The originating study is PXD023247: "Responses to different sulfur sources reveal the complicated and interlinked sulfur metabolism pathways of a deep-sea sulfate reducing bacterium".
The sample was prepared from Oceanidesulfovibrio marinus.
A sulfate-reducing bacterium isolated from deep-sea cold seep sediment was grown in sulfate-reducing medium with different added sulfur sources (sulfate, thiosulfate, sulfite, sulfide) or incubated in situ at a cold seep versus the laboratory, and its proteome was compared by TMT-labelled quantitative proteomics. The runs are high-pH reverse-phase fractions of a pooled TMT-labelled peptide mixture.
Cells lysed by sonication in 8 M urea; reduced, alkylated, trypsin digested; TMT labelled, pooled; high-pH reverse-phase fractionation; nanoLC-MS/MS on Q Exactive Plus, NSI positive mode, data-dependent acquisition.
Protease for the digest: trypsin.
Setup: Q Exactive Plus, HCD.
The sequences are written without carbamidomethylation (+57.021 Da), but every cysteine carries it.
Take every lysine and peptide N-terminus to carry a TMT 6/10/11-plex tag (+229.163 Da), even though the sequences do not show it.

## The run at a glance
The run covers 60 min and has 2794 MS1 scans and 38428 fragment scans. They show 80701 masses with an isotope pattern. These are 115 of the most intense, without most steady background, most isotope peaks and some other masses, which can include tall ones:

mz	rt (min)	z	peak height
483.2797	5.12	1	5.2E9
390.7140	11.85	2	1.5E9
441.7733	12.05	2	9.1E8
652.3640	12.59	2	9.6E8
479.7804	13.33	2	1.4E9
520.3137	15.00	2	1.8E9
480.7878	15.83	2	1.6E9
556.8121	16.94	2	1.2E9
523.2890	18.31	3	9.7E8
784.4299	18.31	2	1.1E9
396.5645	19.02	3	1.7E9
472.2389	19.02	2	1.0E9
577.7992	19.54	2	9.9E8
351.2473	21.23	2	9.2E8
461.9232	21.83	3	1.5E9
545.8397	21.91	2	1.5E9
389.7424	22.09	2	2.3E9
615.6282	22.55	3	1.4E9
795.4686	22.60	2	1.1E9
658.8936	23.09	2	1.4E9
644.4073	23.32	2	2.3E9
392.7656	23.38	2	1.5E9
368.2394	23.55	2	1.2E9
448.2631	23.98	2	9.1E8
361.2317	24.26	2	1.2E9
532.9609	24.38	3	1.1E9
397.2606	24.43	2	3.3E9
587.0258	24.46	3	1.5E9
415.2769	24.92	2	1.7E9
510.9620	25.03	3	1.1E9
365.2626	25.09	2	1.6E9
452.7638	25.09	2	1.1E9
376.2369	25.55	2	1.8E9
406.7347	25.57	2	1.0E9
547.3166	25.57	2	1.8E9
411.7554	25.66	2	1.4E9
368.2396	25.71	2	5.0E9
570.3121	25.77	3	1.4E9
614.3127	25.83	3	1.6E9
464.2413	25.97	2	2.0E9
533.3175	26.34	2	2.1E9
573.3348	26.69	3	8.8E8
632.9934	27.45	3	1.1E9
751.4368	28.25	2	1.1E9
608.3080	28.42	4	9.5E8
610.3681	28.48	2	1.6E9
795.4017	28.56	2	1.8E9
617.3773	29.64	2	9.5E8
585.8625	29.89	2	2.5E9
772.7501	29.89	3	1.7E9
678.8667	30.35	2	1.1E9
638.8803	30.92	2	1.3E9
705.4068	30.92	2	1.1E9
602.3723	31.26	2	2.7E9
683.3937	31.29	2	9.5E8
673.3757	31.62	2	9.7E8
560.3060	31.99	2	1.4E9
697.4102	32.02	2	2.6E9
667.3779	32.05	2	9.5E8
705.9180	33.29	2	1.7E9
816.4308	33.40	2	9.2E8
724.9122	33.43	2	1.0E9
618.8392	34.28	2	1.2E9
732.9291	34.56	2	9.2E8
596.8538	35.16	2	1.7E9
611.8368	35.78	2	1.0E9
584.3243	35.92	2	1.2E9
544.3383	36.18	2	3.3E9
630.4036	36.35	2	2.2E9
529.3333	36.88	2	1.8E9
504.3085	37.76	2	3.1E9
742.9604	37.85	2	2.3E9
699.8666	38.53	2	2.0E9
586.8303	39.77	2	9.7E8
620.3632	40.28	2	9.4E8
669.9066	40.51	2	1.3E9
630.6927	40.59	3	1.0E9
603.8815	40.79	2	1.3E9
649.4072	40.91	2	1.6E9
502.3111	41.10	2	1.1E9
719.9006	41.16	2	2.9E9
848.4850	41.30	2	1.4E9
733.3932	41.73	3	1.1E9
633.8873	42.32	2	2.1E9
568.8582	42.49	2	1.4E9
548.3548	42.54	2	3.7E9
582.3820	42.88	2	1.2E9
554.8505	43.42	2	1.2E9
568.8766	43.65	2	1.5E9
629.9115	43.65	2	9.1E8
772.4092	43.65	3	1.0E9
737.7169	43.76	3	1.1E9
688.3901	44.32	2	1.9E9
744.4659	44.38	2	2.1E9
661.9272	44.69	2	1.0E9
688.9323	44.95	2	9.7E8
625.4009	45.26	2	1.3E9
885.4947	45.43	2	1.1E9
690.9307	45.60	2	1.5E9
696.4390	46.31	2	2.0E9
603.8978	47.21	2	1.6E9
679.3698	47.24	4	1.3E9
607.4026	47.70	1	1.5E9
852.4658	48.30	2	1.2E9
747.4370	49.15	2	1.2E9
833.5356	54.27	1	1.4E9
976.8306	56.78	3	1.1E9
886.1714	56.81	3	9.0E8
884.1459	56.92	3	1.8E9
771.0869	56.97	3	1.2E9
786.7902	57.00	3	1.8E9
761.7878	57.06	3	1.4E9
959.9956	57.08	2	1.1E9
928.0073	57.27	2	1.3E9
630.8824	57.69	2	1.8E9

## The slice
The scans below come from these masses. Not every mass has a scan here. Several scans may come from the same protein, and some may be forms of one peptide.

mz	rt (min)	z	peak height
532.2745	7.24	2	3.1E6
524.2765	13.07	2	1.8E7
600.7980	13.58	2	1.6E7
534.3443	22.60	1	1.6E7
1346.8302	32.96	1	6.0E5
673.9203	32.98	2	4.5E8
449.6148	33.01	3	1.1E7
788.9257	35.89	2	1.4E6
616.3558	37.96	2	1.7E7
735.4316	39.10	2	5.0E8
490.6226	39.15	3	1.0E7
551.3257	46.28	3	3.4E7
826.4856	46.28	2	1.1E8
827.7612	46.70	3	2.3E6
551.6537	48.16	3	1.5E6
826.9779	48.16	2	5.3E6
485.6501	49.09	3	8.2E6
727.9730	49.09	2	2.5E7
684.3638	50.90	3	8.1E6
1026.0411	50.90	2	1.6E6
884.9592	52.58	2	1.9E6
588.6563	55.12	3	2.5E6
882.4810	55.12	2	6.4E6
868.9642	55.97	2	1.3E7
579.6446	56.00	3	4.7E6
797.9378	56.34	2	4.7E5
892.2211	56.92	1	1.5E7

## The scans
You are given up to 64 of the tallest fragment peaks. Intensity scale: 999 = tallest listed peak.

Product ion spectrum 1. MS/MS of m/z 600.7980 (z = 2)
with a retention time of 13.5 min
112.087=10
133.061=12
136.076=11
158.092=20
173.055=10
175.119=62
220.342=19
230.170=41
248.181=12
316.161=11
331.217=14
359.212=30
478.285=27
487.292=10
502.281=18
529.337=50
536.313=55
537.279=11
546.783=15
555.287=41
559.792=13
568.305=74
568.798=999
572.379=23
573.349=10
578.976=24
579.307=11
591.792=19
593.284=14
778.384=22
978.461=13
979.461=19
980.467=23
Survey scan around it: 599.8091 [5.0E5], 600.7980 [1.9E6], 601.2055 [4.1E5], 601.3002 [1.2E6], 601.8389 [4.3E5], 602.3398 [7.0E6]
Ranking:
#1 EFGM[Oxidation]GTSAR - 90%
Source protein: Molybdenum-pterin-binding protein (DQK91_11315, A0A6P1ZGM8)
Explained peaks: imm. R-NH3 = 112.087, y_1-NH3 = 158.092, y_1 = 175.119, tag ion = 230.170, y_3-NH3 = 316.161, a_1 = 331.217, b_1 = 359.212, a_2 = 478.285, parent-CH4SO 2+ = 568.798, parent-H2O 2+ = 591.792, y_8-CH4SO = 778.384

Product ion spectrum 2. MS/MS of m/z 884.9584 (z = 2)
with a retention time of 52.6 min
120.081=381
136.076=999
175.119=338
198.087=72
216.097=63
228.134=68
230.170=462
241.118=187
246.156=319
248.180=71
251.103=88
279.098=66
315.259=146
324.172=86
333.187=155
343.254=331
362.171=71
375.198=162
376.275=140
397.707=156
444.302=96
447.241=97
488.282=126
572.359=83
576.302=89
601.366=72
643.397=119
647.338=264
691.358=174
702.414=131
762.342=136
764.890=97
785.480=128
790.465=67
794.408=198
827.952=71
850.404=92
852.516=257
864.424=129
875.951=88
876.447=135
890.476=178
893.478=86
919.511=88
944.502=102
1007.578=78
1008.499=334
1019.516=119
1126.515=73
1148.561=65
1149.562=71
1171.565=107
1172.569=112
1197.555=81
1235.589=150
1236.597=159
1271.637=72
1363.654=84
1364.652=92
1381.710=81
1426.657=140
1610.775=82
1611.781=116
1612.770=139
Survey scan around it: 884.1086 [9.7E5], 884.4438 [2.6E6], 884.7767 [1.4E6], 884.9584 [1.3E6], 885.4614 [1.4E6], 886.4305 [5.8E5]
Ranking:
#1 LTQAFEAW[Dioxidation]VEASR - 85%
Source protein: Molybdenum-pterin-binding protein (DQK91_11315, A0A6P1ZGM8)
Explained peaks: imm. F = 120.081, y_1 = 175.119, tag ion = 230.170, a_1 = 315.259, y_3 = 333.187, b_1 = 343.254, b_2 = 444.302, b_3 = 572.359, b_4 = 643.397, y_6-NH3 = 762.342, b_5 = 790.465, y_7 = 850.404, parent-H2O 2+ = 875.951, parent-NH3 2+ = 876.447, b_6 = 919.511, y_9 = 1126.515, y_10 = 1197.555, y_12 = 1426.657

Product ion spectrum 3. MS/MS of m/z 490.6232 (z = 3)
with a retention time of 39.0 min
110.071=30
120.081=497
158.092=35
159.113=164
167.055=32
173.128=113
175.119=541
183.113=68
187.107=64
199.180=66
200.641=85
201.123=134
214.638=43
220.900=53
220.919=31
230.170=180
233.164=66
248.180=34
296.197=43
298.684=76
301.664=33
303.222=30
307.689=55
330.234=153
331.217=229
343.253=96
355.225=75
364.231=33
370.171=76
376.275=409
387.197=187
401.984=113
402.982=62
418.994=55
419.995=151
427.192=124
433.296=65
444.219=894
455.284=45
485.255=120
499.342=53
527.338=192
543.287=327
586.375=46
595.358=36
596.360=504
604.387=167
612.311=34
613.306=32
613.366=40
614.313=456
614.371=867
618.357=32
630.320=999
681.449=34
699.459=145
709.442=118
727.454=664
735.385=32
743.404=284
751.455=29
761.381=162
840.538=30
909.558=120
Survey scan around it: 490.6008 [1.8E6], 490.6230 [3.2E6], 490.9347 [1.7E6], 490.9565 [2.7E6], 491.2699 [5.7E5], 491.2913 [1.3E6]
Ranking:
#1 TPVSIISVGPDR - 99%
Source protein: Adenylosuccinate synthetase (purA, A0ABX6NJT5)
Explained peaks: y_1-NH3 = 158.092, internal-VS-CO = 159.113, internal-SI-CO = 173.128, y_1 = 175.119, internal-SI-H2O = 183.113, internal-VS = 187.107, internal-SI = 201.123, tag ion = 230.170, a_1 = 303.222, b_1 = 331.217, y_3-NH3 = 370.171, y_3 = 387.197, y_4-NH3 = 427.192, y_4 = 444.219, a_3 = 499.342, b_3 = 527.338, y_5 = 543.287, a_4 = 586.375, b_4-H2O = 596.360, y_6-H2O = 612.311, b_4 = 614.371, y_6 = 630.320, a_5 = 699.459, b_5-H2O = 709.442, b_5 = 727.454, y_7 = 743.404, b_6 = 840.538, b_7-H2O = 909.558

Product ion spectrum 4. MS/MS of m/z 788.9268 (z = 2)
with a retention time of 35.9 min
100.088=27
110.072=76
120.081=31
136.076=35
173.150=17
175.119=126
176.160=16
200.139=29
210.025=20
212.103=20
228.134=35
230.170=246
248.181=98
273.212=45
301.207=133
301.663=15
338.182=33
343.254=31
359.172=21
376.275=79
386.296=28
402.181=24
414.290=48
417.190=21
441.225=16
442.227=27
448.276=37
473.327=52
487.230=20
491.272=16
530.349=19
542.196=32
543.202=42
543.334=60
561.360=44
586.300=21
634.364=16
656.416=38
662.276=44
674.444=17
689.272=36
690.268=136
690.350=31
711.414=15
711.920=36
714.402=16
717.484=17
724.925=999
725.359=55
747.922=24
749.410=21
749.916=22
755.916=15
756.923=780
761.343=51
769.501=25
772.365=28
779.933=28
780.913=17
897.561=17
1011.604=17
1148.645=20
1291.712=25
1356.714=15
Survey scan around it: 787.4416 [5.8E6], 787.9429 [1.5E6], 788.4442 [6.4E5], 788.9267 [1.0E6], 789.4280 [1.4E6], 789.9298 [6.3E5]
Ranking:
#1 AIELLQGGM[Oxidation]PM[Oxidation]R - 90%
Source protein: Molybdenum-pterin-binding protein (DQK91_11315, A0A6P1ZGM8)
Explained peaks: y_1 = 175.119, tag ion = 230.170, a_1 = 273.212, b_1 = 301.207, a_2 = 386.296, y_3-NH3 = 402.181, b_2 = 414.290, b_3 = 543.334, b_4 = 656.416, parent-CH4SO 2+ = 756.923, b_5 = 769.501, b_6 = 897.561, b_8 = 1011.604

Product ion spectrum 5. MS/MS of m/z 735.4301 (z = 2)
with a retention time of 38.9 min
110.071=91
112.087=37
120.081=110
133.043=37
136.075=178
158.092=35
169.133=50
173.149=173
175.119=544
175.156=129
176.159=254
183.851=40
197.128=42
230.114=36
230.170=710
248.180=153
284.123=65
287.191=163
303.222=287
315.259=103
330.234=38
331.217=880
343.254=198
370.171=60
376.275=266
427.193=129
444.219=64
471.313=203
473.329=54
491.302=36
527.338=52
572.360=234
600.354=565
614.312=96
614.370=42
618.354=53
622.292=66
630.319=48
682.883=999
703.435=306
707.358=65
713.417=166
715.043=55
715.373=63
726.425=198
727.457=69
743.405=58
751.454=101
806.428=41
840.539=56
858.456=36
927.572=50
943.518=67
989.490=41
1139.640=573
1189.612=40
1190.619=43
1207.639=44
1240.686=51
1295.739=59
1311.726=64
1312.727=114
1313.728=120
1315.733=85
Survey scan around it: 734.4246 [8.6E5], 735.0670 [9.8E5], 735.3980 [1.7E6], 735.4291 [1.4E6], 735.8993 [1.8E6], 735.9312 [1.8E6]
Same neutral mass as scan 3, at another charge and at about the same time. Recurring here: scan 3's b_3, b_4, b_5, b_6, y_1, y_4, y_6 and y_7.
Ranking:
#1 TPVSIISVGPDR - 99%
Source protein: Adenylosuccinate synthetase (purA, A0ABX6NJT5)
Explained peaks: imm. R-NH3 = 112.087, y_1-NH3 = 158.092, y_1 = 175.119, tag ion = 230.170, a_1 = 303.222, b_1 = 331.217, y_3-NH3 = 370.171, y_4-NH3 = 427.193, y_4 = 444.219, b_3 = 527.338, b_4 = 614.370, y_6 = 630.319, parent-H2O 2+ = 726.425, b_5 = 727.457, y_7 = 743.405, b_6 = 840.539, b_7 = 927.572, y_9 = 943.518, y_11 = 1139.640, b_11 = 1295.739

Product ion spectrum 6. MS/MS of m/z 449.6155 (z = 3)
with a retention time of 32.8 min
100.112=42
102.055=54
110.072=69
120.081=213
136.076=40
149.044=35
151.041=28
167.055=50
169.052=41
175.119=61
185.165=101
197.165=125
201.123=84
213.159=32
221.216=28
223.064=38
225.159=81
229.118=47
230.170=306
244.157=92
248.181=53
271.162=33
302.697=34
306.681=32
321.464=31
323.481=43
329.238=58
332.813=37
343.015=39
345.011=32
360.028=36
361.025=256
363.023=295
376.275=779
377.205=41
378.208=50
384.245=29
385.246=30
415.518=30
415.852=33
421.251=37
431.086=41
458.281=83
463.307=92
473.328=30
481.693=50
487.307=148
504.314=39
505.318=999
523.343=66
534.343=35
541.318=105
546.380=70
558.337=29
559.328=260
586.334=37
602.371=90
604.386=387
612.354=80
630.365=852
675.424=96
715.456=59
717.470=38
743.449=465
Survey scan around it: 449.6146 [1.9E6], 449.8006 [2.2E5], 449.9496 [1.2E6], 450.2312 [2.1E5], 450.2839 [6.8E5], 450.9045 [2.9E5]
Ranking:
#1 VETALVEK - 99%
Source protein: Adenylosuccinate synthetase (purA, A0ABX6NJT5)
Explained peaks: imm. E = 102.055, internal-LV-CO = 185.165, internal-VE-CO = 201.123, internal-LV = 213.159, internal-VE = 229.118, tag ion = 230.170, y_2-H2O 2+ = 244.157, y_3 2+ = 302.697, b_1 = 329.238, y_1 = 376.275, internal-TALV = 385.246, b_2 = 458.281, y_2-H2O = 487.307, y_2 = 505.318, b_3-H2O = 541.318, b_3 = 559.328, a_4 = 602.371, y_3 = 604.386, b_4-H2O = 612.354, b_4 = 630.365, a_5 = 715.456, y_4 = 717.470, b_5 = 743.449

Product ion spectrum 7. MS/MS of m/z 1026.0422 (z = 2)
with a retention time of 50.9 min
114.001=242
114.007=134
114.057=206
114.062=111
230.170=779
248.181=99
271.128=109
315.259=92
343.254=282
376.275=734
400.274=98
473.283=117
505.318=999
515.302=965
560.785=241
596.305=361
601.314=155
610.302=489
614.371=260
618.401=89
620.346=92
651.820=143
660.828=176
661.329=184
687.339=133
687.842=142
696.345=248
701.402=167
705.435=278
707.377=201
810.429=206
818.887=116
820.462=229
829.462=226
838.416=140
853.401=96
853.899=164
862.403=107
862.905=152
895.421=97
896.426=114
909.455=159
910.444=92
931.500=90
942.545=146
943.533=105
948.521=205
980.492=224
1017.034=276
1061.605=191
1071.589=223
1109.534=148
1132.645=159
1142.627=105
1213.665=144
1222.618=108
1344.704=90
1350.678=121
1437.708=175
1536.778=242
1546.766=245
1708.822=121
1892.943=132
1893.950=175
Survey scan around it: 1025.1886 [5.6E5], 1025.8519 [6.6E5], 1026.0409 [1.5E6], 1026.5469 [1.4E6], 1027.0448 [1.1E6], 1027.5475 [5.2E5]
Ranking:
#1 LGDVSGALEAAMSDEK - 99%
Source protein: Adenylosuccinate synthetase (purA, A0ABX6NJT5)
Explained peaks: tag ion = 230.170, a_1 = 315.259, b_1 = 343.254, y_1 = 376.275, b_2 = 400.274, y_2 = 505.318, b_3 = 515.302, b_4 = 614.371, y_3 = 620.346, b_5 = 701.402, y_4 = 707.377, b_7 = 829.462, y_5 = 838.416, y_6 = 909.455, b_8 = 942.545, y_7 = 980.492, parent-H2O 2+ = 1017.034, b_9 = 1071.589, y_8 = 1109.534, b_10 = 1142.627, b_11 = 1213.665, y_9 = 1222.618, b_12 = 1344.704, y_11 = 1350.678, y_12 = 1437.708, y_13 = 1536.778, b_14 = 1546.766, y_15 = 1708.822

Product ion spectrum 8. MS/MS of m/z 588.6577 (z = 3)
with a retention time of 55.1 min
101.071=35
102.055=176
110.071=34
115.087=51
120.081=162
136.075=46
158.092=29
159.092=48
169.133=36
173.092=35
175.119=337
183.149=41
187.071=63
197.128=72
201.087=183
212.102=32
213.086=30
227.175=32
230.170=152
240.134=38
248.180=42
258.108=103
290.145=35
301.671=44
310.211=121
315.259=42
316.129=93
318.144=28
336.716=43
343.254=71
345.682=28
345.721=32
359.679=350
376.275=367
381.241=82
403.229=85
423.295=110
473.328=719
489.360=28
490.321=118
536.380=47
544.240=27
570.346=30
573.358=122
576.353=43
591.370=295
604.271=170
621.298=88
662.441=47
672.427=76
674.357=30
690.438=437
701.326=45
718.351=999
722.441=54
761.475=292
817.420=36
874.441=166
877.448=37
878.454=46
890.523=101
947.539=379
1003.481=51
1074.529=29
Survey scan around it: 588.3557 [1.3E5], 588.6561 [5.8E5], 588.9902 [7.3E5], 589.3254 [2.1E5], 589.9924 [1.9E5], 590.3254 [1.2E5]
Ranking:
#1 LFTVAEGVPW[Dioxidation]LDR - 90%
Source protein: Molybdenum-pterin-binding protein (DQK91_11315, A0A6P1ZGM8)
Explained peaks: imm. E = 102.055, imm. F = 120.081, y_1-NH3 = 158.092, imm. W = 159.092, internal-VP-CO = 169.133, internal-AE-CO = 173.092, y_1 = 175.119, internal-EG = 187.071, internal-VP = 197.128, internal-AE = 201.087, tag ion = 230.170, internal-AEG = 258.108, y_2 = 290.145, a_1 = 315.259, internal-PW[Dioxidation] = 316.129, b_1 = 343.254, y_5 2+ = 359.679, y_3 = 403.229, b_2 = 490.321, internal-PW[Dioxidation]LD = 544.240, b_3-H2O = 573.358, b_3 = 591.370, y_4-NH3 = 604.271, y_4 = 621.298, a_4 = 662.441, b_4-H2O = 672.427, b_4 = 690.438, y_5-NH3 = 701.326, y_5 = 718.351, b_5 = 761.475, y_6 = 817.420, y_7 = 874.441, b_6 = 890.523, b_7 = 947.539, y_8 = 1003.481, y_9 = 1074.529

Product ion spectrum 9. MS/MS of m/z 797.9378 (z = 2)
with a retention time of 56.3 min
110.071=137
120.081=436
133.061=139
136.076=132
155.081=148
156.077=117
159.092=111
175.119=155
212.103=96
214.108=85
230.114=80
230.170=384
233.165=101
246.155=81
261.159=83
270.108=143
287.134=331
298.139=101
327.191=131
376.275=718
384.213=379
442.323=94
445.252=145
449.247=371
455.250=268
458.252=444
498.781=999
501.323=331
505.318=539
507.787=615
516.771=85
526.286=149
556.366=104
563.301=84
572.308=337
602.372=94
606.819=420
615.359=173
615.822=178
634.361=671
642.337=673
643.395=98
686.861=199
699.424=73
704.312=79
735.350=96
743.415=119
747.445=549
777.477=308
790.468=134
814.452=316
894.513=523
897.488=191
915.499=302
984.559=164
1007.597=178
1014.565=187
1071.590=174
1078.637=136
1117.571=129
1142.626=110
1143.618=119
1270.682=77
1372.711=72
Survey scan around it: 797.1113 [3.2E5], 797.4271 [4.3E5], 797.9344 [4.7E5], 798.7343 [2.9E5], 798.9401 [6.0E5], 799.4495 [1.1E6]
Ranking: unidentified

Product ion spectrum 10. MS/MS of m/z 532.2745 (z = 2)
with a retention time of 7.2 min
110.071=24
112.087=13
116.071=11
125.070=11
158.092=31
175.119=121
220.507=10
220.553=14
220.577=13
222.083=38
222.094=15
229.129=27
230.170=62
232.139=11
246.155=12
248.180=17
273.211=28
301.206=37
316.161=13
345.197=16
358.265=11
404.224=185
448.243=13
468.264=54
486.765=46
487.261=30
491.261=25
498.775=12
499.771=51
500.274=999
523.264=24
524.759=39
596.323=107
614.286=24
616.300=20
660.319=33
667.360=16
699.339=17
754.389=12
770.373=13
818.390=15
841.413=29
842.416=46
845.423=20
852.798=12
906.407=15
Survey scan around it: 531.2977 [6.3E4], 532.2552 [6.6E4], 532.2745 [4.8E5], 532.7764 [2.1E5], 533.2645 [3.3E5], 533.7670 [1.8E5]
Ranking:
#1 AM[Oxidation]PDASAR - 99%
Source protein: HAMP domain-containing protein (E8L03_09070, A0ABX6NH38)
Explained peaks: imm. R-NH3 = 112.087, y_1-NH3 = 158.092, y_1 = 175.119, y_2-NH3 = 229.129, tag ion = 230.170, y_2 = 246.155, a_1 = 273.211, b_1 = 301.206, y_3-NH3 = 316.161, y_4 = 404.224, b_2 = 448.243, parent-CH4SO 2+ = 500.274, parent-H2O 2+ = 523.264, b_4-CH4SO = 596.323, y_6 = 616.300, b_4 = 660.319, b_5-CH4SO = 667.360, y_7-CH4SO = 699.339, b_6-CH4SO = 754.389, b_6 = 818.390

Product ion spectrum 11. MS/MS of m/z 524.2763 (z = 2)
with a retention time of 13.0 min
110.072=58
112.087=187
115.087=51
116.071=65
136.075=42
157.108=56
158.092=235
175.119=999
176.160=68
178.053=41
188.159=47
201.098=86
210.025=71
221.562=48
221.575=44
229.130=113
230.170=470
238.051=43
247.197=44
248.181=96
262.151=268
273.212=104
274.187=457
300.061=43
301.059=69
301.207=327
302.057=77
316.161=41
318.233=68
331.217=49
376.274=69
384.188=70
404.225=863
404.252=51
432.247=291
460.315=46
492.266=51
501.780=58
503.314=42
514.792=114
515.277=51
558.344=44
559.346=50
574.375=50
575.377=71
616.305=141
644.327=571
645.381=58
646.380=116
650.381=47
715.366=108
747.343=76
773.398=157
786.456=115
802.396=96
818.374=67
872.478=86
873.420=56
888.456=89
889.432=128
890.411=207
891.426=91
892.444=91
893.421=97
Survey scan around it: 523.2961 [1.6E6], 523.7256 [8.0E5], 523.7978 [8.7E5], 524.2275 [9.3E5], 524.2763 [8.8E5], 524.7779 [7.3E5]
Relative to scan 10, the neutral mass is about 16.00 Da lighter. The peaks in common include scan 10's b_1, y_1, y_4 and y_6. Shifted by that mass: scan 10's b_2 to 432.247, b_4 to 644.327, b_6 to 802.396.
Ranking:
#1 AMPDASAR - 99%
Source protein: HAMP domain-containing protein (E8L03_09070, A0ABX6NH38)
Explained peaks: imm. R-NH3 = 112.087, y_1-H2O = 157.108, y_1-NH3 = 158.092, y_1 = 175.119, y_2-NH3 = 229.130, tag ion = 230.170, a_1 = 273.212, b_1 = 301.207, y_3-NH3 = 316.161, y_4 = 404.225, a_2 = 404.252, b_2 = 432.247, y_6 = 616.305, b_4 = 644.327, b_5 = 715.366, y_7 = 747.343, b_6 = 802.396

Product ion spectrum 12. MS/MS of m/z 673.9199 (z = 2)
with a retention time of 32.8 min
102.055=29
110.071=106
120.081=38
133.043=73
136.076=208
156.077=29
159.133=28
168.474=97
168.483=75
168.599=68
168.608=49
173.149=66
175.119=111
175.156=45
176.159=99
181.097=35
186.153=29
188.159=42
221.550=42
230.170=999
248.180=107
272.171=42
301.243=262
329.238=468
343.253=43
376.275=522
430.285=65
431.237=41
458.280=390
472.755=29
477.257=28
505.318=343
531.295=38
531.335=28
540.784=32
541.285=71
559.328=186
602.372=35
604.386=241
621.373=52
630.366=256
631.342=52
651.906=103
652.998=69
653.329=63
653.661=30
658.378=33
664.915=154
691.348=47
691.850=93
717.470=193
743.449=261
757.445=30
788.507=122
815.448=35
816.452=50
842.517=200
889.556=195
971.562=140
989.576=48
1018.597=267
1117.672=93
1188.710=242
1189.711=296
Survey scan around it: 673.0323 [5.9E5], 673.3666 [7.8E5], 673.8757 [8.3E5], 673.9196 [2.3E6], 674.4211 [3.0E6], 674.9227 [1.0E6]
The same neutral mass as scan 6, at another charge and at about the same time. Shared peaks include that scan's b_2, b_3, b_4, b_5, y_1, y_2, y_3 and y_4.
Ranking:
#1 VETALVEK - 99%
Source protein: Adenylosuccinate synthetase (purA, A0ABX6NJT5)
Explained peaks: imm. E = 102.055, tag ion = 230.170, a_1 = 301.243, b_1 = 329.238, y_1 = 376.275, a_2 = 430.285, b_2 = 458.280, y_2 = 505.318, a_3 = 531.335, b_3 = 559.328, a_4 = 602.372, y_3 = 604.386, b_4 = 630.366, parent-H2O 2+ = 664.915, y_4 = 717.470, b_5 = 743.449, y_5 = 788.507, b_6 = 842.517, y_6 = 889.556, b_7 = 971.562, y_7 = 1018.597

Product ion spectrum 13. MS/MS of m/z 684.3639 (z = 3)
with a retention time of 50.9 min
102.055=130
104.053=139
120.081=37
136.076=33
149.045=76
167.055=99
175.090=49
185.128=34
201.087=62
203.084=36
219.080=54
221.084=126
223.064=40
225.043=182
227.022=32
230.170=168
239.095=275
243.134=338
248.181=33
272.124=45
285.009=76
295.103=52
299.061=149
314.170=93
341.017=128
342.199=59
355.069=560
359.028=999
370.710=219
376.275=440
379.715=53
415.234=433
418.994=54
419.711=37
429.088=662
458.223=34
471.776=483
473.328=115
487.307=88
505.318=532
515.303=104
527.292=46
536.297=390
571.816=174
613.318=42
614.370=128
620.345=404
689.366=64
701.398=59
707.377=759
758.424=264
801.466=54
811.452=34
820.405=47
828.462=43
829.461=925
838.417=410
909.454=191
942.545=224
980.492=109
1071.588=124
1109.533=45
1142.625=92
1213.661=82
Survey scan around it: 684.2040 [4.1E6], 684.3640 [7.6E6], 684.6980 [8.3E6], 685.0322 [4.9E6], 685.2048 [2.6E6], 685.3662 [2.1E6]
The same neutral mass as scan 7, in a different charge state and at about the same time. Shared peaks include scan 7's y_1, y_2, y_3, y_4, y_5, y_6, y_7 and y_8.
Ranking:
#1 LGDVSGALEAAMSDEK - 99%
Source protein: Adenylosuccinate synthetase (purA, A0ABX6NJT5)
Explained peaks: imm. E = 102.055, imm. M = 104.053, internal-AM-CO = 175.090, internal-AL = 185.128, internal-EA = 201.087, internal-AM = 203.084, internal-MS = 219.080, tag ion = 230.170, internal-LE = 243.134, internal-GDV = 272.124, internal-ALE = 314.170, y_1 = 376.275, y_5 2+ = 419.711, a_3 = 487.307, y_2 = 505.318, b_3 = 515.303, b_4 = 614.370, y_3 = 620.345, y_4-H2O = 689.366, b_5 = 701.398, y_4 = 707.377, b_6 = 758.424, a_7 = 801.466, b_7-H2O = 811.452, y_5-H2O = 820.405, b_7 = 829.461, y_5 = 838.417, y_6 = 909.454, b_8 = 942.545, y_7 = 980.492, b_9 = 1071.588, y_8 = 1109.533, b_10 = 1142.625, b_11 = 1213.661

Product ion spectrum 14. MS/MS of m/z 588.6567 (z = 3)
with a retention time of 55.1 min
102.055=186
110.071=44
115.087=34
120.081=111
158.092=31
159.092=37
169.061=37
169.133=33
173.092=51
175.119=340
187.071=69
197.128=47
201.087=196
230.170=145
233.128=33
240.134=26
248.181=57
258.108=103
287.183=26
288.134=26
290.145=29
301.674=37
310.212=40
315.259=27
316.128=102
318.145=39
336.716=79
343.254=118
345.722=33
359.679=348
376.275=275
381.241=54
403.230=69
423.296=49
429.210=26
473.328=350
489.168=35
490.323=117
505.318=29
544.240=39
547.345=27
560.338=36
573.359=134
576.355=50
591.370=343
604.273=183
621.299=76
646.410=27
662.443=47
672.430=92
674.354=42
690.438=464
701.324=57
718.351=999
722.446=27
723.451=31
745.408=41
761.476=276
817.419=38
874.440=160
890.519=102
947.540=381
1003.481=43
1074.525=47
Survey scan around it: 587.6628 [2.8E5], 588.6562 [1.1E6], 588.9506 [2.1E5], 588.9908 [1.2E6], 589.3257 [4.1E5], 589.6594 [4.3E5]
The same precursor as scan 8 and at about the same time. Shared peaks include scan 8's y_3, y_4, y_5, y_5 2+, y_6, y_7, y_8 and y_9.
Ranking:
#1 LFTVAEGVPW[Dioxidation]LDR - 90%
Source protein: Molybdenum-pterin-binding protein (DQK91_11315, A0A6P1ZGM8)
Explained peaks: imm. E = 102.055, imm. F = 120.081, y_1-NH3 = 158.092, imm. W = 159.092, internal-EG-H2O = 169.061, internal-VP-CO = 169.133, internal-AE-CO = 173.092, y_1 = 175.119, internal-EG = 187.071, internal-VP = 197.128, internal-AE = 201.087, tag ion = 230.170, internal-AEG = 258.108, internal-PW[Dioxidation]-CO = 288.134, y_2 = 290.145, a_1 = 315.259, internal-PW[Dioxidation] = 316.128, b_1 = 343.254, y_5 2+ = 359.679, y_3 = 403.230, y_7-NH3 2+ = 429.210, b_2 = 490.323, internal-PW[Dioxidation]LD = 544.240, b_3-H2O = 573.359, b_3 = 591.370, y_4-NH3 = 604.273, y_4 = 621.299, a_4 = 662.443, b_4-H2O = 672.430, b_4 = 690.438, y_5-NH3 = 701.324, y_5 = 718.351, b_5 = 761.476, y_6 = 817.419, y_7 = 874.440, b_6 = 890.519, b_7 = 947.540, y_8 = 1003.481, y_9 = 1074.525

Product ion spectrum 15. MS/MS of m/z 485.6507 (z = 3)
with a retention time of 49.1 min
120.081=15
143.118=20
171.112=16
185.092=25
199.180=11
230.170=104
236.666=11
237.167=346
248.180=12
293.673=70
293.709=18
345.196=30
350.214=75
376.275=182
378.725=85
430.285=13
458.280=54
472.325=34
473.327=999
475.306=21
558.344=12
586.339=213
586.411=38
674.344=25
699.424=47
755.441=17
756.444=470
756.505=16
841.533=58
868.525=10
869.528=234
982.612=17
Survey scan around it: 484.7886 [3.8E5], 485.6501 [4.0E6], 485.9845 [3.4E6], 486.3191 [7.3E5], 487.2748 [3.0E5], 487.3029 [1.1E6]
Ranking:
#1 DIQLGLLPK - 99%
Source protein: HAMP domain-containing protein (E8L03_09070, A0ABX6NH38)
Explained peaks: internal-LG-CO = 143.118, internal-LG = 171.112, tag ion = 230.170, y_2 2+ = 237.167, y_3 2+ = 293.709, b_1 = 345.196, y_1 = 376.275, a_2 = 430.285, b_2 = 458.280, y_2 = 473.327, a_3 = 558.344, b_3 = 586.339, y_3 = 586.411, b_4 = 699.424, b_5 = 756.444, a_6 = 841.533, b_6 = 869.528, b_7 = 982.612

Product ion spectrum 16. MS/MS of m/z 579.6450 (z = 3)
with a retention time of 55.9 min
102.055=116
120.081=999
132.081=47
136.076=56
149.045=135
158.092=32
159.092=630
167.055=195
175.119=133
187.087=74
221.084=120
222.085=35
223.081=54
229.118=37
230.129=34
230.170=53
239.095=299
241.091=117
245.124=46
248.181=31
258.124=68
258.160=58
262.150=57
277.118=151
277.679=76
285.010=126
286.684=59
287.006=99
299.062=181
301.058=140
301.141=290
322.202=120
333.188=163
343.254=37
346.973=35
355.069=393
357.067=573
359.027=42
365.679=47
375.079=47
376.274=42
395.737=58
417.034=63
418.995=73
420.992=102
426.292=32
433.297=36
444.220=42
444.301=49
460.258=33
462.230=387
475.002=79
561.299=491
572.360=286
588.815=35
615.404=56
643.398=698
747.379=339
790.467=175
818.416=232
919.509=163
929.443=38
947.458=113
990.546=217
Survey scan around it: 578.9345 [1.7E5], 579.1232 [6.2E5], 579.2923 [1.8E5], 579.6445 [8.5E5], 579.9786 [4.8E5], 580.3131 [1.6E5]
Against scan 2, the neutral mass is about 31.99 Da lighter. The peaks in common include that scan's b_1, b_2, b_3, b_4, b_5, b_6, y_1 and y_3. Shifted by that mass: scan 2's y_7 to 818.416.
Ranking:
#1 LTQAFEAWVEASR - 99%
Source protein: Molybdenum-pterin-binding protein (DQK91_11315, A0A6P1ZGM8)
Explained peaks: imm. E = 102.055, imm. F = 120.081, y_1-NH3 = 158.092, imm. W = 159.092, y_1 = 175.119, internal-VE = 229.118, internal-AW-CO = 230.129, tag ion = 230.170, y_2-NH3 = 245.124, internal-AW = 258.124, y_2 = 262.150, internal-FE = 277.118, y_3 = 333.188, b_1 = 343.254, y_6-NH3 2+ = 365.679, b_2-H2O = 426.292, y_4-H2O = 444.220, b_2 = 444.301, y_4 = 462.230, y_5 = 561.299, b_3 = 572.360, a_4 = 615.404, b_4 = 643.398, y_6 = 747.379, b_5 = 790.467, y_7 = 818.416, b_6 = 919.509, y_8-H2O = 929.443, y_8 = 947.458, b_7 = 990.546

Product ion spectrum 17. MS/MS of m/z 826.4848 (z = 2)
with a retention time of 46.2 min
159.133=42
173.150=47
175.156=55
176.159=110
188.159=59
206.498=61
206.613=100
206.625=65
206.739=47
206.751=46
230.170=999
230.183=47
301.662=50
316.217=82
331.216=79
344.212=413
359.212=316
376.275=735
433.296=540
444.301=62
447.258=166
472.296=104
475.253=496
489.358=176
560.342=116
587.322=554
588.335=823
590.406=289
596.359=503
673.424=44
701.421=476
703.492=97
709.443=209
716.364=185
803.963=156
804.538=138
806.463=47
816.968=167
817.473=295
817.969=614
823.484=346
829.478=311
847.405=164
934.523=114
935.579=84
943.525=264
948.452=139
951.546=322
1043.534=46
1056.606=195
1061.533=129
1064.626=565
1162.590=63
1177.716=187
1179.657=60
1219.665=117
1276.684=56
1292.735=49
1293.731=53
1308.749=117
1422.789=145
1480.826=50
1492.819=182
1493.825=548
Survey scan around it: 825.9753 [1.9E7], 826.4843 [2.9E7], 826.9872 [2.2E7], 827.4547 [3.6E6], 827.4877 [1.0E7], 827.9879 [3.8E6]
Ranking:
#1 NMLLQNLYGK - 99%
Source protein: Adenylosuccinate synthetase (purA, A0ABX6NJT5)
Explained peaks: tag ion = 230.170, a_1 = 316.217, b_1 = 344.212, y_1 = 376.275, y_2 = 433.296, a_2 = 447.258, b_2 = 475.253, a_3 = 560.342, b_3 = 588.335, y_3 = 596.359, a_4 = 673.424, b_4 = 701.421, y_4 = 709.443, y_5-NH3 = 806.463, parent-H2O 2+ = 817.473, parent-NH3 2+ = 817.969, y_5 = 823.484, b_5 = 829.478, y_6-NH3 = 934.523, b_6 = 943.525, y_6 = 951.546, b_7 = 1056.606, y_7 = 1064.626, y_8 = 1177.716, b_8 = 1219.665, b_9 = 1276.684, y_9 = 1308.749

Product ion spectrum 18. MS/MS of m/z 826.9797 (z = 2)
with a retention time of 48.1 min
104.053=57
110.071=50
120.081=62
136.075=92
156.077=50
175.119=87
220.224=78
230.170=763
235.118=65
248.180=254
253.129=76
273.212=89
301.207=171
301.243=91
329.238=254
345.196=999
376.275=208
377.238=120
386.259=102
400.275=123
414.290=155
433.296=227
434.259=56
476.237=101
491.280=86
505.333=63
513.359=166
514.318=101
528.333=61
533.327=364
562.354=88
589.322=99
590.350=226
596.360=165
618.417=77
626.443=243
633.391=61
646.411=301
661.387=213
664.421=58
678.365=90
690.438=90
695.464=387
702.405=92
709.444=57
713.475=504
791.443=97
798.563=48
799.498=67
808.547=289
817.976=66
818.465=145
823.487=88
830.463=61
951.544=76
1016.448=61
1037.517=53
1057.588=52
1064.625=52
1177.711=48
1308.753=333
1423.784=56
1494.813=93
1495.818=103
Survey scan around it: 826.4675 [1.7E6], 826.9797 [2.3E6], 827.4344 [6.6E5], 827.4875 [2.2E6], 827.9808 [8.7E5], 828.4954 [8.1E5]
Against scan 17, this peptide measures about 0.99 Da heavier. The peaks in common include that scan's y_2, y_3, y_4, y_5, y_6, y_7, y_8 and y_9. Moved by the same mass: that scan's b_1 to 345.196, b_2 to 476.237, b_3 to 589.322, b_4 to 702.405, b_5 to 830.463.
Ranking:
#1 N[Deamidated]MLLQNLYGK - 99%
Source protein: Adenylosuccinate synthetase (purA, A0ABX6NJT5)
Explained peaks: imm. M = 104.053, imm. Y = 136.075, tag ion = 230.170, b_1 = 345.196, y_1 = 376.275, y_2 = 433.296, b_2 = 476.237, b_3 = 589.322, y_3 = 596.360, b_4 = 702.405, y_4 = 709.444, parent-H2O 2+ = 817.976, parent-NH3 2+ = 818.465, y_5 = 823.487, b_5 = 830.463, y_6 = 951.544, b_7 = 1057.588, y_7 = 1064.625, y_8 = 1177.711, y_9 = 1308.753

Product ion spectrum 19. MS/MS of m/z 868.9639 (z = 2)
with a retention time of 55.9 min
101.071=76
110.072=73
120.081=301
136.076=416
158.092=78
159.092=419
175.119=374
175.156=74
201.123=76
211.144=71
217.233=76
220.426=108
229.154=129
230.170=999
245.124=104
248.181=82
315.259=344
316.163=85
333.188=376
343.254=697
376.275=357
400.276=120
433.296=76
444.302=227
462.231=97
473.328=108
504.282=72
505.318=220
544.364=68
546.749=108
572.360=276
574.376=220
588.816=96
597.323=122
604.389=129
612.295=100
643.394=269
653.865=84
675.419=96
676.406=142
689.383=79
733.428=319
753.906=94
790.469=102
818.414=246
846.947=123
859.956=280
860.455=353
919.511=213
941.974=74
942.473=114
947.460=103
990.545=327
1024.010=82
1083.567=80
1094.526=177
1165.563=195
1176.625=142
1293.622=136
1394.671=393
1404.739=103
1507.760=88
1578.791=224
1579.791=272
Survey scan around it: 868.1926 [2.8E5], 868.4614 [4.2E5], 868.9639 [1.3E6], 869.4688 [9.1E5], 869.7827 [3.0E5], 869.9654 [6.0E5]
Same neutral mass as scan 16, in a different charge state and at about the same time. Recurring here: scan 16's b_5, b_6, b_7, y_1, y_3, y_4, y_7 and y_8.
Ranking:
#1 LTQAFEAWVEASR - 99%
Source protein: Molybdenum-pterin-binding protein (DQK91_11315, A0A6P1ZGM8)
Explained peaks: imm. Q = 101.071, imm. F = 120.081, y_1-NH3 = 158.092, imm. W = 159.092, y_1 = 175.119, tag ion = 230.170, y_2-NH3 = 245.124, a_1 = 315.259, y_3-NH3 = 316.163, y_3 = 333.188, b_1 = 343.254, b_2 = 444.302, y_4 = 462.231, a_3 = 544.364, b_3 = 572.360, b_4 = 643.394, b_5 = 790.469, y_7 = 818.414, parent-H2O 2+ = 859.956, parent-NH3 2+ = 860.455, b_6 = 919.511, y_8 = 947.460, b_7 = 990.545, y_9 = 1094.526, y_10 = 1165.563, b_8 = 1176.625, y_11 = 1293.622, y_12 = 1394.671, b_10 = 1404.739

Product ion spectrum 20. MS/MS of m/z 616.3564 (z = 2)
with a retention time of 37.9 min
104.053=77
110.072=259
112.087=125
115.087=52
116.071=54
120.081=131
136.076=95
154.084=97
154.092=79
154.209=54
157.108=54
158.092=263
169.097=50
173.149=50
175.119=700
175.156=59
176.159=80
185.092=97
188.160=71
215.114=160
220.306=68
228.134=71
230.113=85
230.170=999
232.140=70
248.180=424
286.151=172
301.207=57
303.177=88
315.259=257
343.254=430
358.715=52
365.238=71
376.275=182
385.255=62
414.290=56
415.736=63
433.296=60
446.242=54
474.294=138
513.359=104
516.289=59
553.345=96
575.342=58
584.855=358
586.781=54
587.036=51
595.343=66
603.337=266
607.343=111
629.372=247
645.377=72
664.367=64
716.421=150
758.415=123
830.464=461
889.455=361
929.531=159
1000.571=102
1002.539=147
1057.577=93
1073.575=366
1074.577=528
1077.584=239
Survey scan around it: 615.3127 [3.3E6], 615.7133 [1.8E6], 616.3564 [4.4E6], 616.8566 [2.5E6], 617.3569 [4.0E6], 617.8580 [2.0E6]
Ranking:
#1 LMELNVAGR - 99%
Source protein: HAMP domain-containing protein (E8L03_09070, A0ABX6NH38)
Explained peaks: imm. M = 104.053, imm. R-NH3 = 112.087, y_1-H2O = 157.108, y_1-NH3 = 158.092, y_1 = 175.119, y_2-NH3 = 215.114, internal-LN = 228.134, tag ion = 230.170, y_2 = 232.140, y_3-NH3 = 286.151, y_3 = 303.177, a_1 = 315.259, b_1 = 343.254, b_2 = 474.294, y_5 = 516.289, a_3 = 575.342, b_3 = 603.337, parent-H2O 2+ = 607.343, y_6 = 629.372, b_4 = 716.421, y_7 = 758.415, b_5 = 830.464, y_8 = 889.455, b_6 = 929.531, b_7 = 1000.571

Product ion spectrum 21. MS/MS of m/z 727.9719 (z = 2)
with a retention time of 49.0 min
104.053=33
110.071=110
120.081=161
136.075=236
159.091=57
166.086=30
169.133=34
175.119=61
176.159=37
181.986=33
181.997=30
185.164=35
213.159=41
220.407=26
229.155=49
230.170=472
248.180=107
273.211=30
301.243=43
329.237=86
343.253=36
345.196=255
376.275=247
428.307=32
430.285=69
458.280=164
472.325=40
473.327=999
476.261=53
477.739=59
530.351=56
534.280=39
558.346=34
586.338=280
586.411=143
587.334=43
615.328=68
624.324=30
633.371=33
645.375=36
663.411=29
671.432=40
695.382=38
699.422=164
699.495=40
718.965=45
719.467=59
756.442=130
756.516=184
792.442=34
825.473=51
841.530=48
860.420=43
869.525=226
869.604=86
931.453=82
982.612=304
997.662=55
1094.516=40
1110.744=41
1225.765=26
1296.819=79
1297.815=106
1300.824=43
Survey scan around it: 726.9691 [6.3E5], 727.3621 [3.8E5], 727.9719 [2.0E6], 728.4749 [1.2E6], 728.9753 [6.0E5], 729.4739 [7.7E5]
Same neutral mass as scan 15, in a different charge state and at about the same time. Recurring here: that scan's b_3, b_4, b_5, b_6, b_7, y_1, y_2 and y_3.
Ranking:
#1 DIQLGLLPK - 99%
Source protein: HAMP domain-containing protein (E8L03_09070, A0ABX6NH38)
Explained peaks: tag ion = 230.170, b_1 = 345.196, y_1 = 376.275, a_2 = 430.285, b_2 = 458.280, y_2 = 473.327, a_3 = 558.346, b_3 = 586.338, y_3 = 586.411, a_4 = 671.432, b_4 = 699.422, y_4 = 699.495, parent-H2O 2+ = 718.965, parent-H2O 2+ isotope = 719.467, b_5 = 756.442, y_5 = 756.516, a_6 = 841.530, b_6 = 869.525, y_6 = 869.604, b_7 = 982.612, y_7 = 997.662, y_8 = 1110.744

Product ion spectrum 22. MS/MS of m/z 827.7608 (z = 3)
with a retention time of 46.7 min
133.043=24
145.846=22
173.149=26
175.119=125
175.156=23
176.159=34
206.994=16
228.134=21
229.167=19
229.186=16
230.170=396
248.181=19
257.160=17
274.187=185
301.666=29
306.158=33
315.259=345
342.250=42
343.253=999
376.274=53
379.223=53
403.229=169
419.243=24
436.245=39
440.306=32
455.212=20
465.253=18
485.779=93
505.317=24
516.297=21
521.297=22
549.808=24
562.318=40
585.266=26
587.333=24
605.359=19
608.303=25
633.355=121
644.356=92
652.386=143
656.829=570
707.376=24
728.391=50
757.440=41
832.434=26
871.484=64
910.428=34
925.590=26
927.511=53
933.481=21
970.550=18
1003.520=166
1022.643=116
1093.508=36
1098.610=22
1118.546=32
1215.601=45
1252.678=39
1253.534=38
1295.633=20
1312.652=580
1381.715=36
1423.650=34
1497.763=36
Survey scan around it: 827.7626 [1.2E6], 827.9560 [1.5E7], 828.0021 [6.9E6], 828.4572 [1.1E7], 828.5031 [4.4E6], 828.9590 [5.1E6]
Relative to scan 13, the neutral mass is about 430.19 Da heavier. Recurring here: that scan's y_1, y_2 and y_4.
Ranking:
#1 VAPM[Oxidation]LGDVSGALEAAM[Oxidation]SDEK - 90%
Source protein: Adenylosuccinate synthetase (purA, A0ABX6NJT5)
Explained peaks: tag ion = 230.170, y_3-H2O 2+ = 301.666, y_1 = 376.274, y_2 = 505.317, b_4 = 644.356, y_4 = 707.376, b_5 = 757.440
Apparently also in the isolation window: LPPDFQPLDEVR (2+, m/z 827.96): y_1 = 175.119, y_2 = 274.187, y_3 = 403.229, b_2 = 440.306, b_4 = 652.386, y_6 = 728.391, b_6 = 927.511, y_8 = 1003.520, y_9 = 1118.546, y_10 = 1215.601, b_9 = 1252.678, y_11 = 1312.652, b_10 = 1381.715

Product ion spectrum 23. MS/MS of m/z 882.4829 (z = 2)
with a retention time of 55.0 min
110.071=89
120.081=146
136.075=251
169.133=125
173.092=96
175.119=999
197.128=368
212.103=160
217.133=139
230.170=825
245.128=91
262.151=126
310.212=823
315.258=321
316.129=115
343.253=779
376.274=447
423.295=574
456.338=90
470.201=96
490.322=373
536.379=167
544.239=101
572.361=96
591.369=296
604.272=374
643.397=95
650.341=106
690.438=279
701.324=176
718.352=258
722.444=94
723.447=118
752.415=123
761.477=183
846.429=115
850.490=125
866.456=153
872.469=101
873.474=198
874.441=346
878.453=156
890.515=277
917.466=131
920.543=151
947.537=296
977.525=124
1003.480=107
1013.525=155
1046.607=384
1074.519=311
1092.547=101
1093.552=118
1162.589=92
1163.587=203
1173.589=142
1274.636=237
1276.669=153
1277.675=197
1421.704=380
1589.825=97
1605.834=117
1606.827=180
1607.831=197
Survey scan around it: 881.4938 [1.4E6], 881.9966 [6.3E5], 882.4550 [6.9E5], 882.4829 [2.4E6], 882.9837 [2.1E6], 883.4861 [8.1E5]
Same neutral mass as scan 8, at another charge and at about the same time. The peaks in common include scan 8's b_5, b_6, b_7, y_1, y_5, y_7, y_8 and y_9.
Ranking:
#1 LFTVAEGVPW[Dioxidation]LDR - 85%
Source protein: Molybdenum-pterin-binding protein (DQK91_11315, A0A6P1ZGM8)
Explained peaks: imm. F = 120.081, internal-VP-CO = 169.133, y_1 = 175.119, internal-VP = 197.128, tag ion = 230.170, a_1 = 315.258, internal-PW[Dioxidation] = 316.129, b_1 = 343.253, b_2 = 490.322, internal-PW[Dioxidation]LD = 544.239, b_3 = 591.369, y_4-NH3 = 604.272, b_4 = 690.438, y_5-NH3 = 701.324, y_5 = 718.352, b_5 = 761.477, parent-H2O 2+ = 873.474, y_7 = 874.441, b_6 = 890.515, b_7 = 947.537, y_8 = 1003.480, b_8 = 1046.607, y_9 = 1074.519, y_10 = 1173.589, y_11 = 1274.636, y_12 = 1421.704, b_12 = 1589.825

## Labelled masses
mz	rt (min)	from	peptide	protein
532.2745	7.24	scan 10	AM[Oxidation]PDASAR	HAMP domain-containing protein (A0ABX6NH38)
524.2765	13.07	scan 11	AMPDASAR	HAMP domain-containing protein (A0ABX6NH38)
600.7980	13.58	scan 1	EFGM[Oxidation]GTSAR	Molybdenum-pterin-binding protein (A0A6P1ZGM8)
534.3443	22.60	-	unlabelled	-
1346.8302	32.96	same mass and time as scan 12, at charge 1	VETALVEK	purA
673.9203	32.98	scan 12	VETALVEK	purA
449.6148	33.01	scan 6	VETALVEK	purA
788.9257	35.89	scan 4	AIELLQGGM[Oxidation]PM[Oxidation]R	Molybdenum-pterin-binding protein (A0A6P1ZGM8)
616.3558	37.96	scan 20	LMELNVAGR	HAMP domain-containing protein (A0ABX6NH38)
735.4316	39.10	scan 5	TPVSIISVGPDR	purA
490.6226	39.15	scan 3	TPVSIISVGPDR	purA
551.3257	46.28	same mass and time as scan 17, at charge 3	NMLLQNLYGK	purA
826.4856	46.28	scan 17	NMLLQNLYGK	purA
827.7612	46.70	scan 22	VAPM[Oxidation]LGDVSGALEAAM[Oxidation]SDEK	purA
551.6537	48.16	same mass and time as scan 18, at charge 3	N[Deamidated]MLLQNLYGK	purA
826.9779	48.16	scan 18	N[Deamidated]MLLQNLYGK	purA
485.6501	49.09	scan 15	DIQLGLLPK	HAMP domain-containing protein (A0ABX6NH38)
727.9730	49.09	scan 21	DIQLGLLPK	HAMP domain-containing protein (A0ABX6NH38)
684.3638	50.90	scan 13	LGDVSGALEAAMSDEK	purA
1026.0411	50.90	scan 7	LGDVSGALEAAMSDEK	purA
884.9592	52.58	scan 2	LTQAFEAW[Dioxidation]VEASR	Molybdenum-pterin-binding protein (A0A6P1ZGM8)
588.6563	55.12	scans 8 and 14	LFTVAEGVPW[Dioxidation]LDR	Molybdenum-pterin-binding protein (A0A6P1ZGM8)
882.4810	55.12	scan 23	LFTVAEGVPW[Dioxidation]LDR	Molybdenum-pterin-binding protein (A0A6P1ZGM8)
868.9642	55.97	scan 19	LTQAFEAWVEASR	Molybdenum-pterin-binding protein (A0A6P1ZGM8)
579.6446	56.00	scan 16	LTQAFEAWVEASR	Molybdenum-pterin-binding protein (A0A6P1ZGM8)
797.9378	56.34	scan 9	unlabelled	-
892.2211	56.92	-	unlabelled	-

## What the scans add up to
- Scans 1, 2, 4, 8, 14, 16, 19 and 23: 4 peptides of Molybdenum-pterin-binding protein (DQK91_11315, A0A6P1ZGM8). These scans cover residues 47-59, 65-77, 199-210 and 246-254 of its 387 residues.
- Scans 3, 5, 6, 7, 12, 13, 17, 18 and 22: 5 peptides of Adenylosuccinate synthetase (purA, A0ABX6NJT5). These scans cover residues 163-180, 199-218 and 409-420 of its 427 residues.
- Scans 10, 11, 15, 20 and 21: 3 peptides of HAMP domain-containing protein (E8L03_09070, A0ABX6NH38). These scans cover residues 50-58, 447-455 and 641-648 of its 683 residues.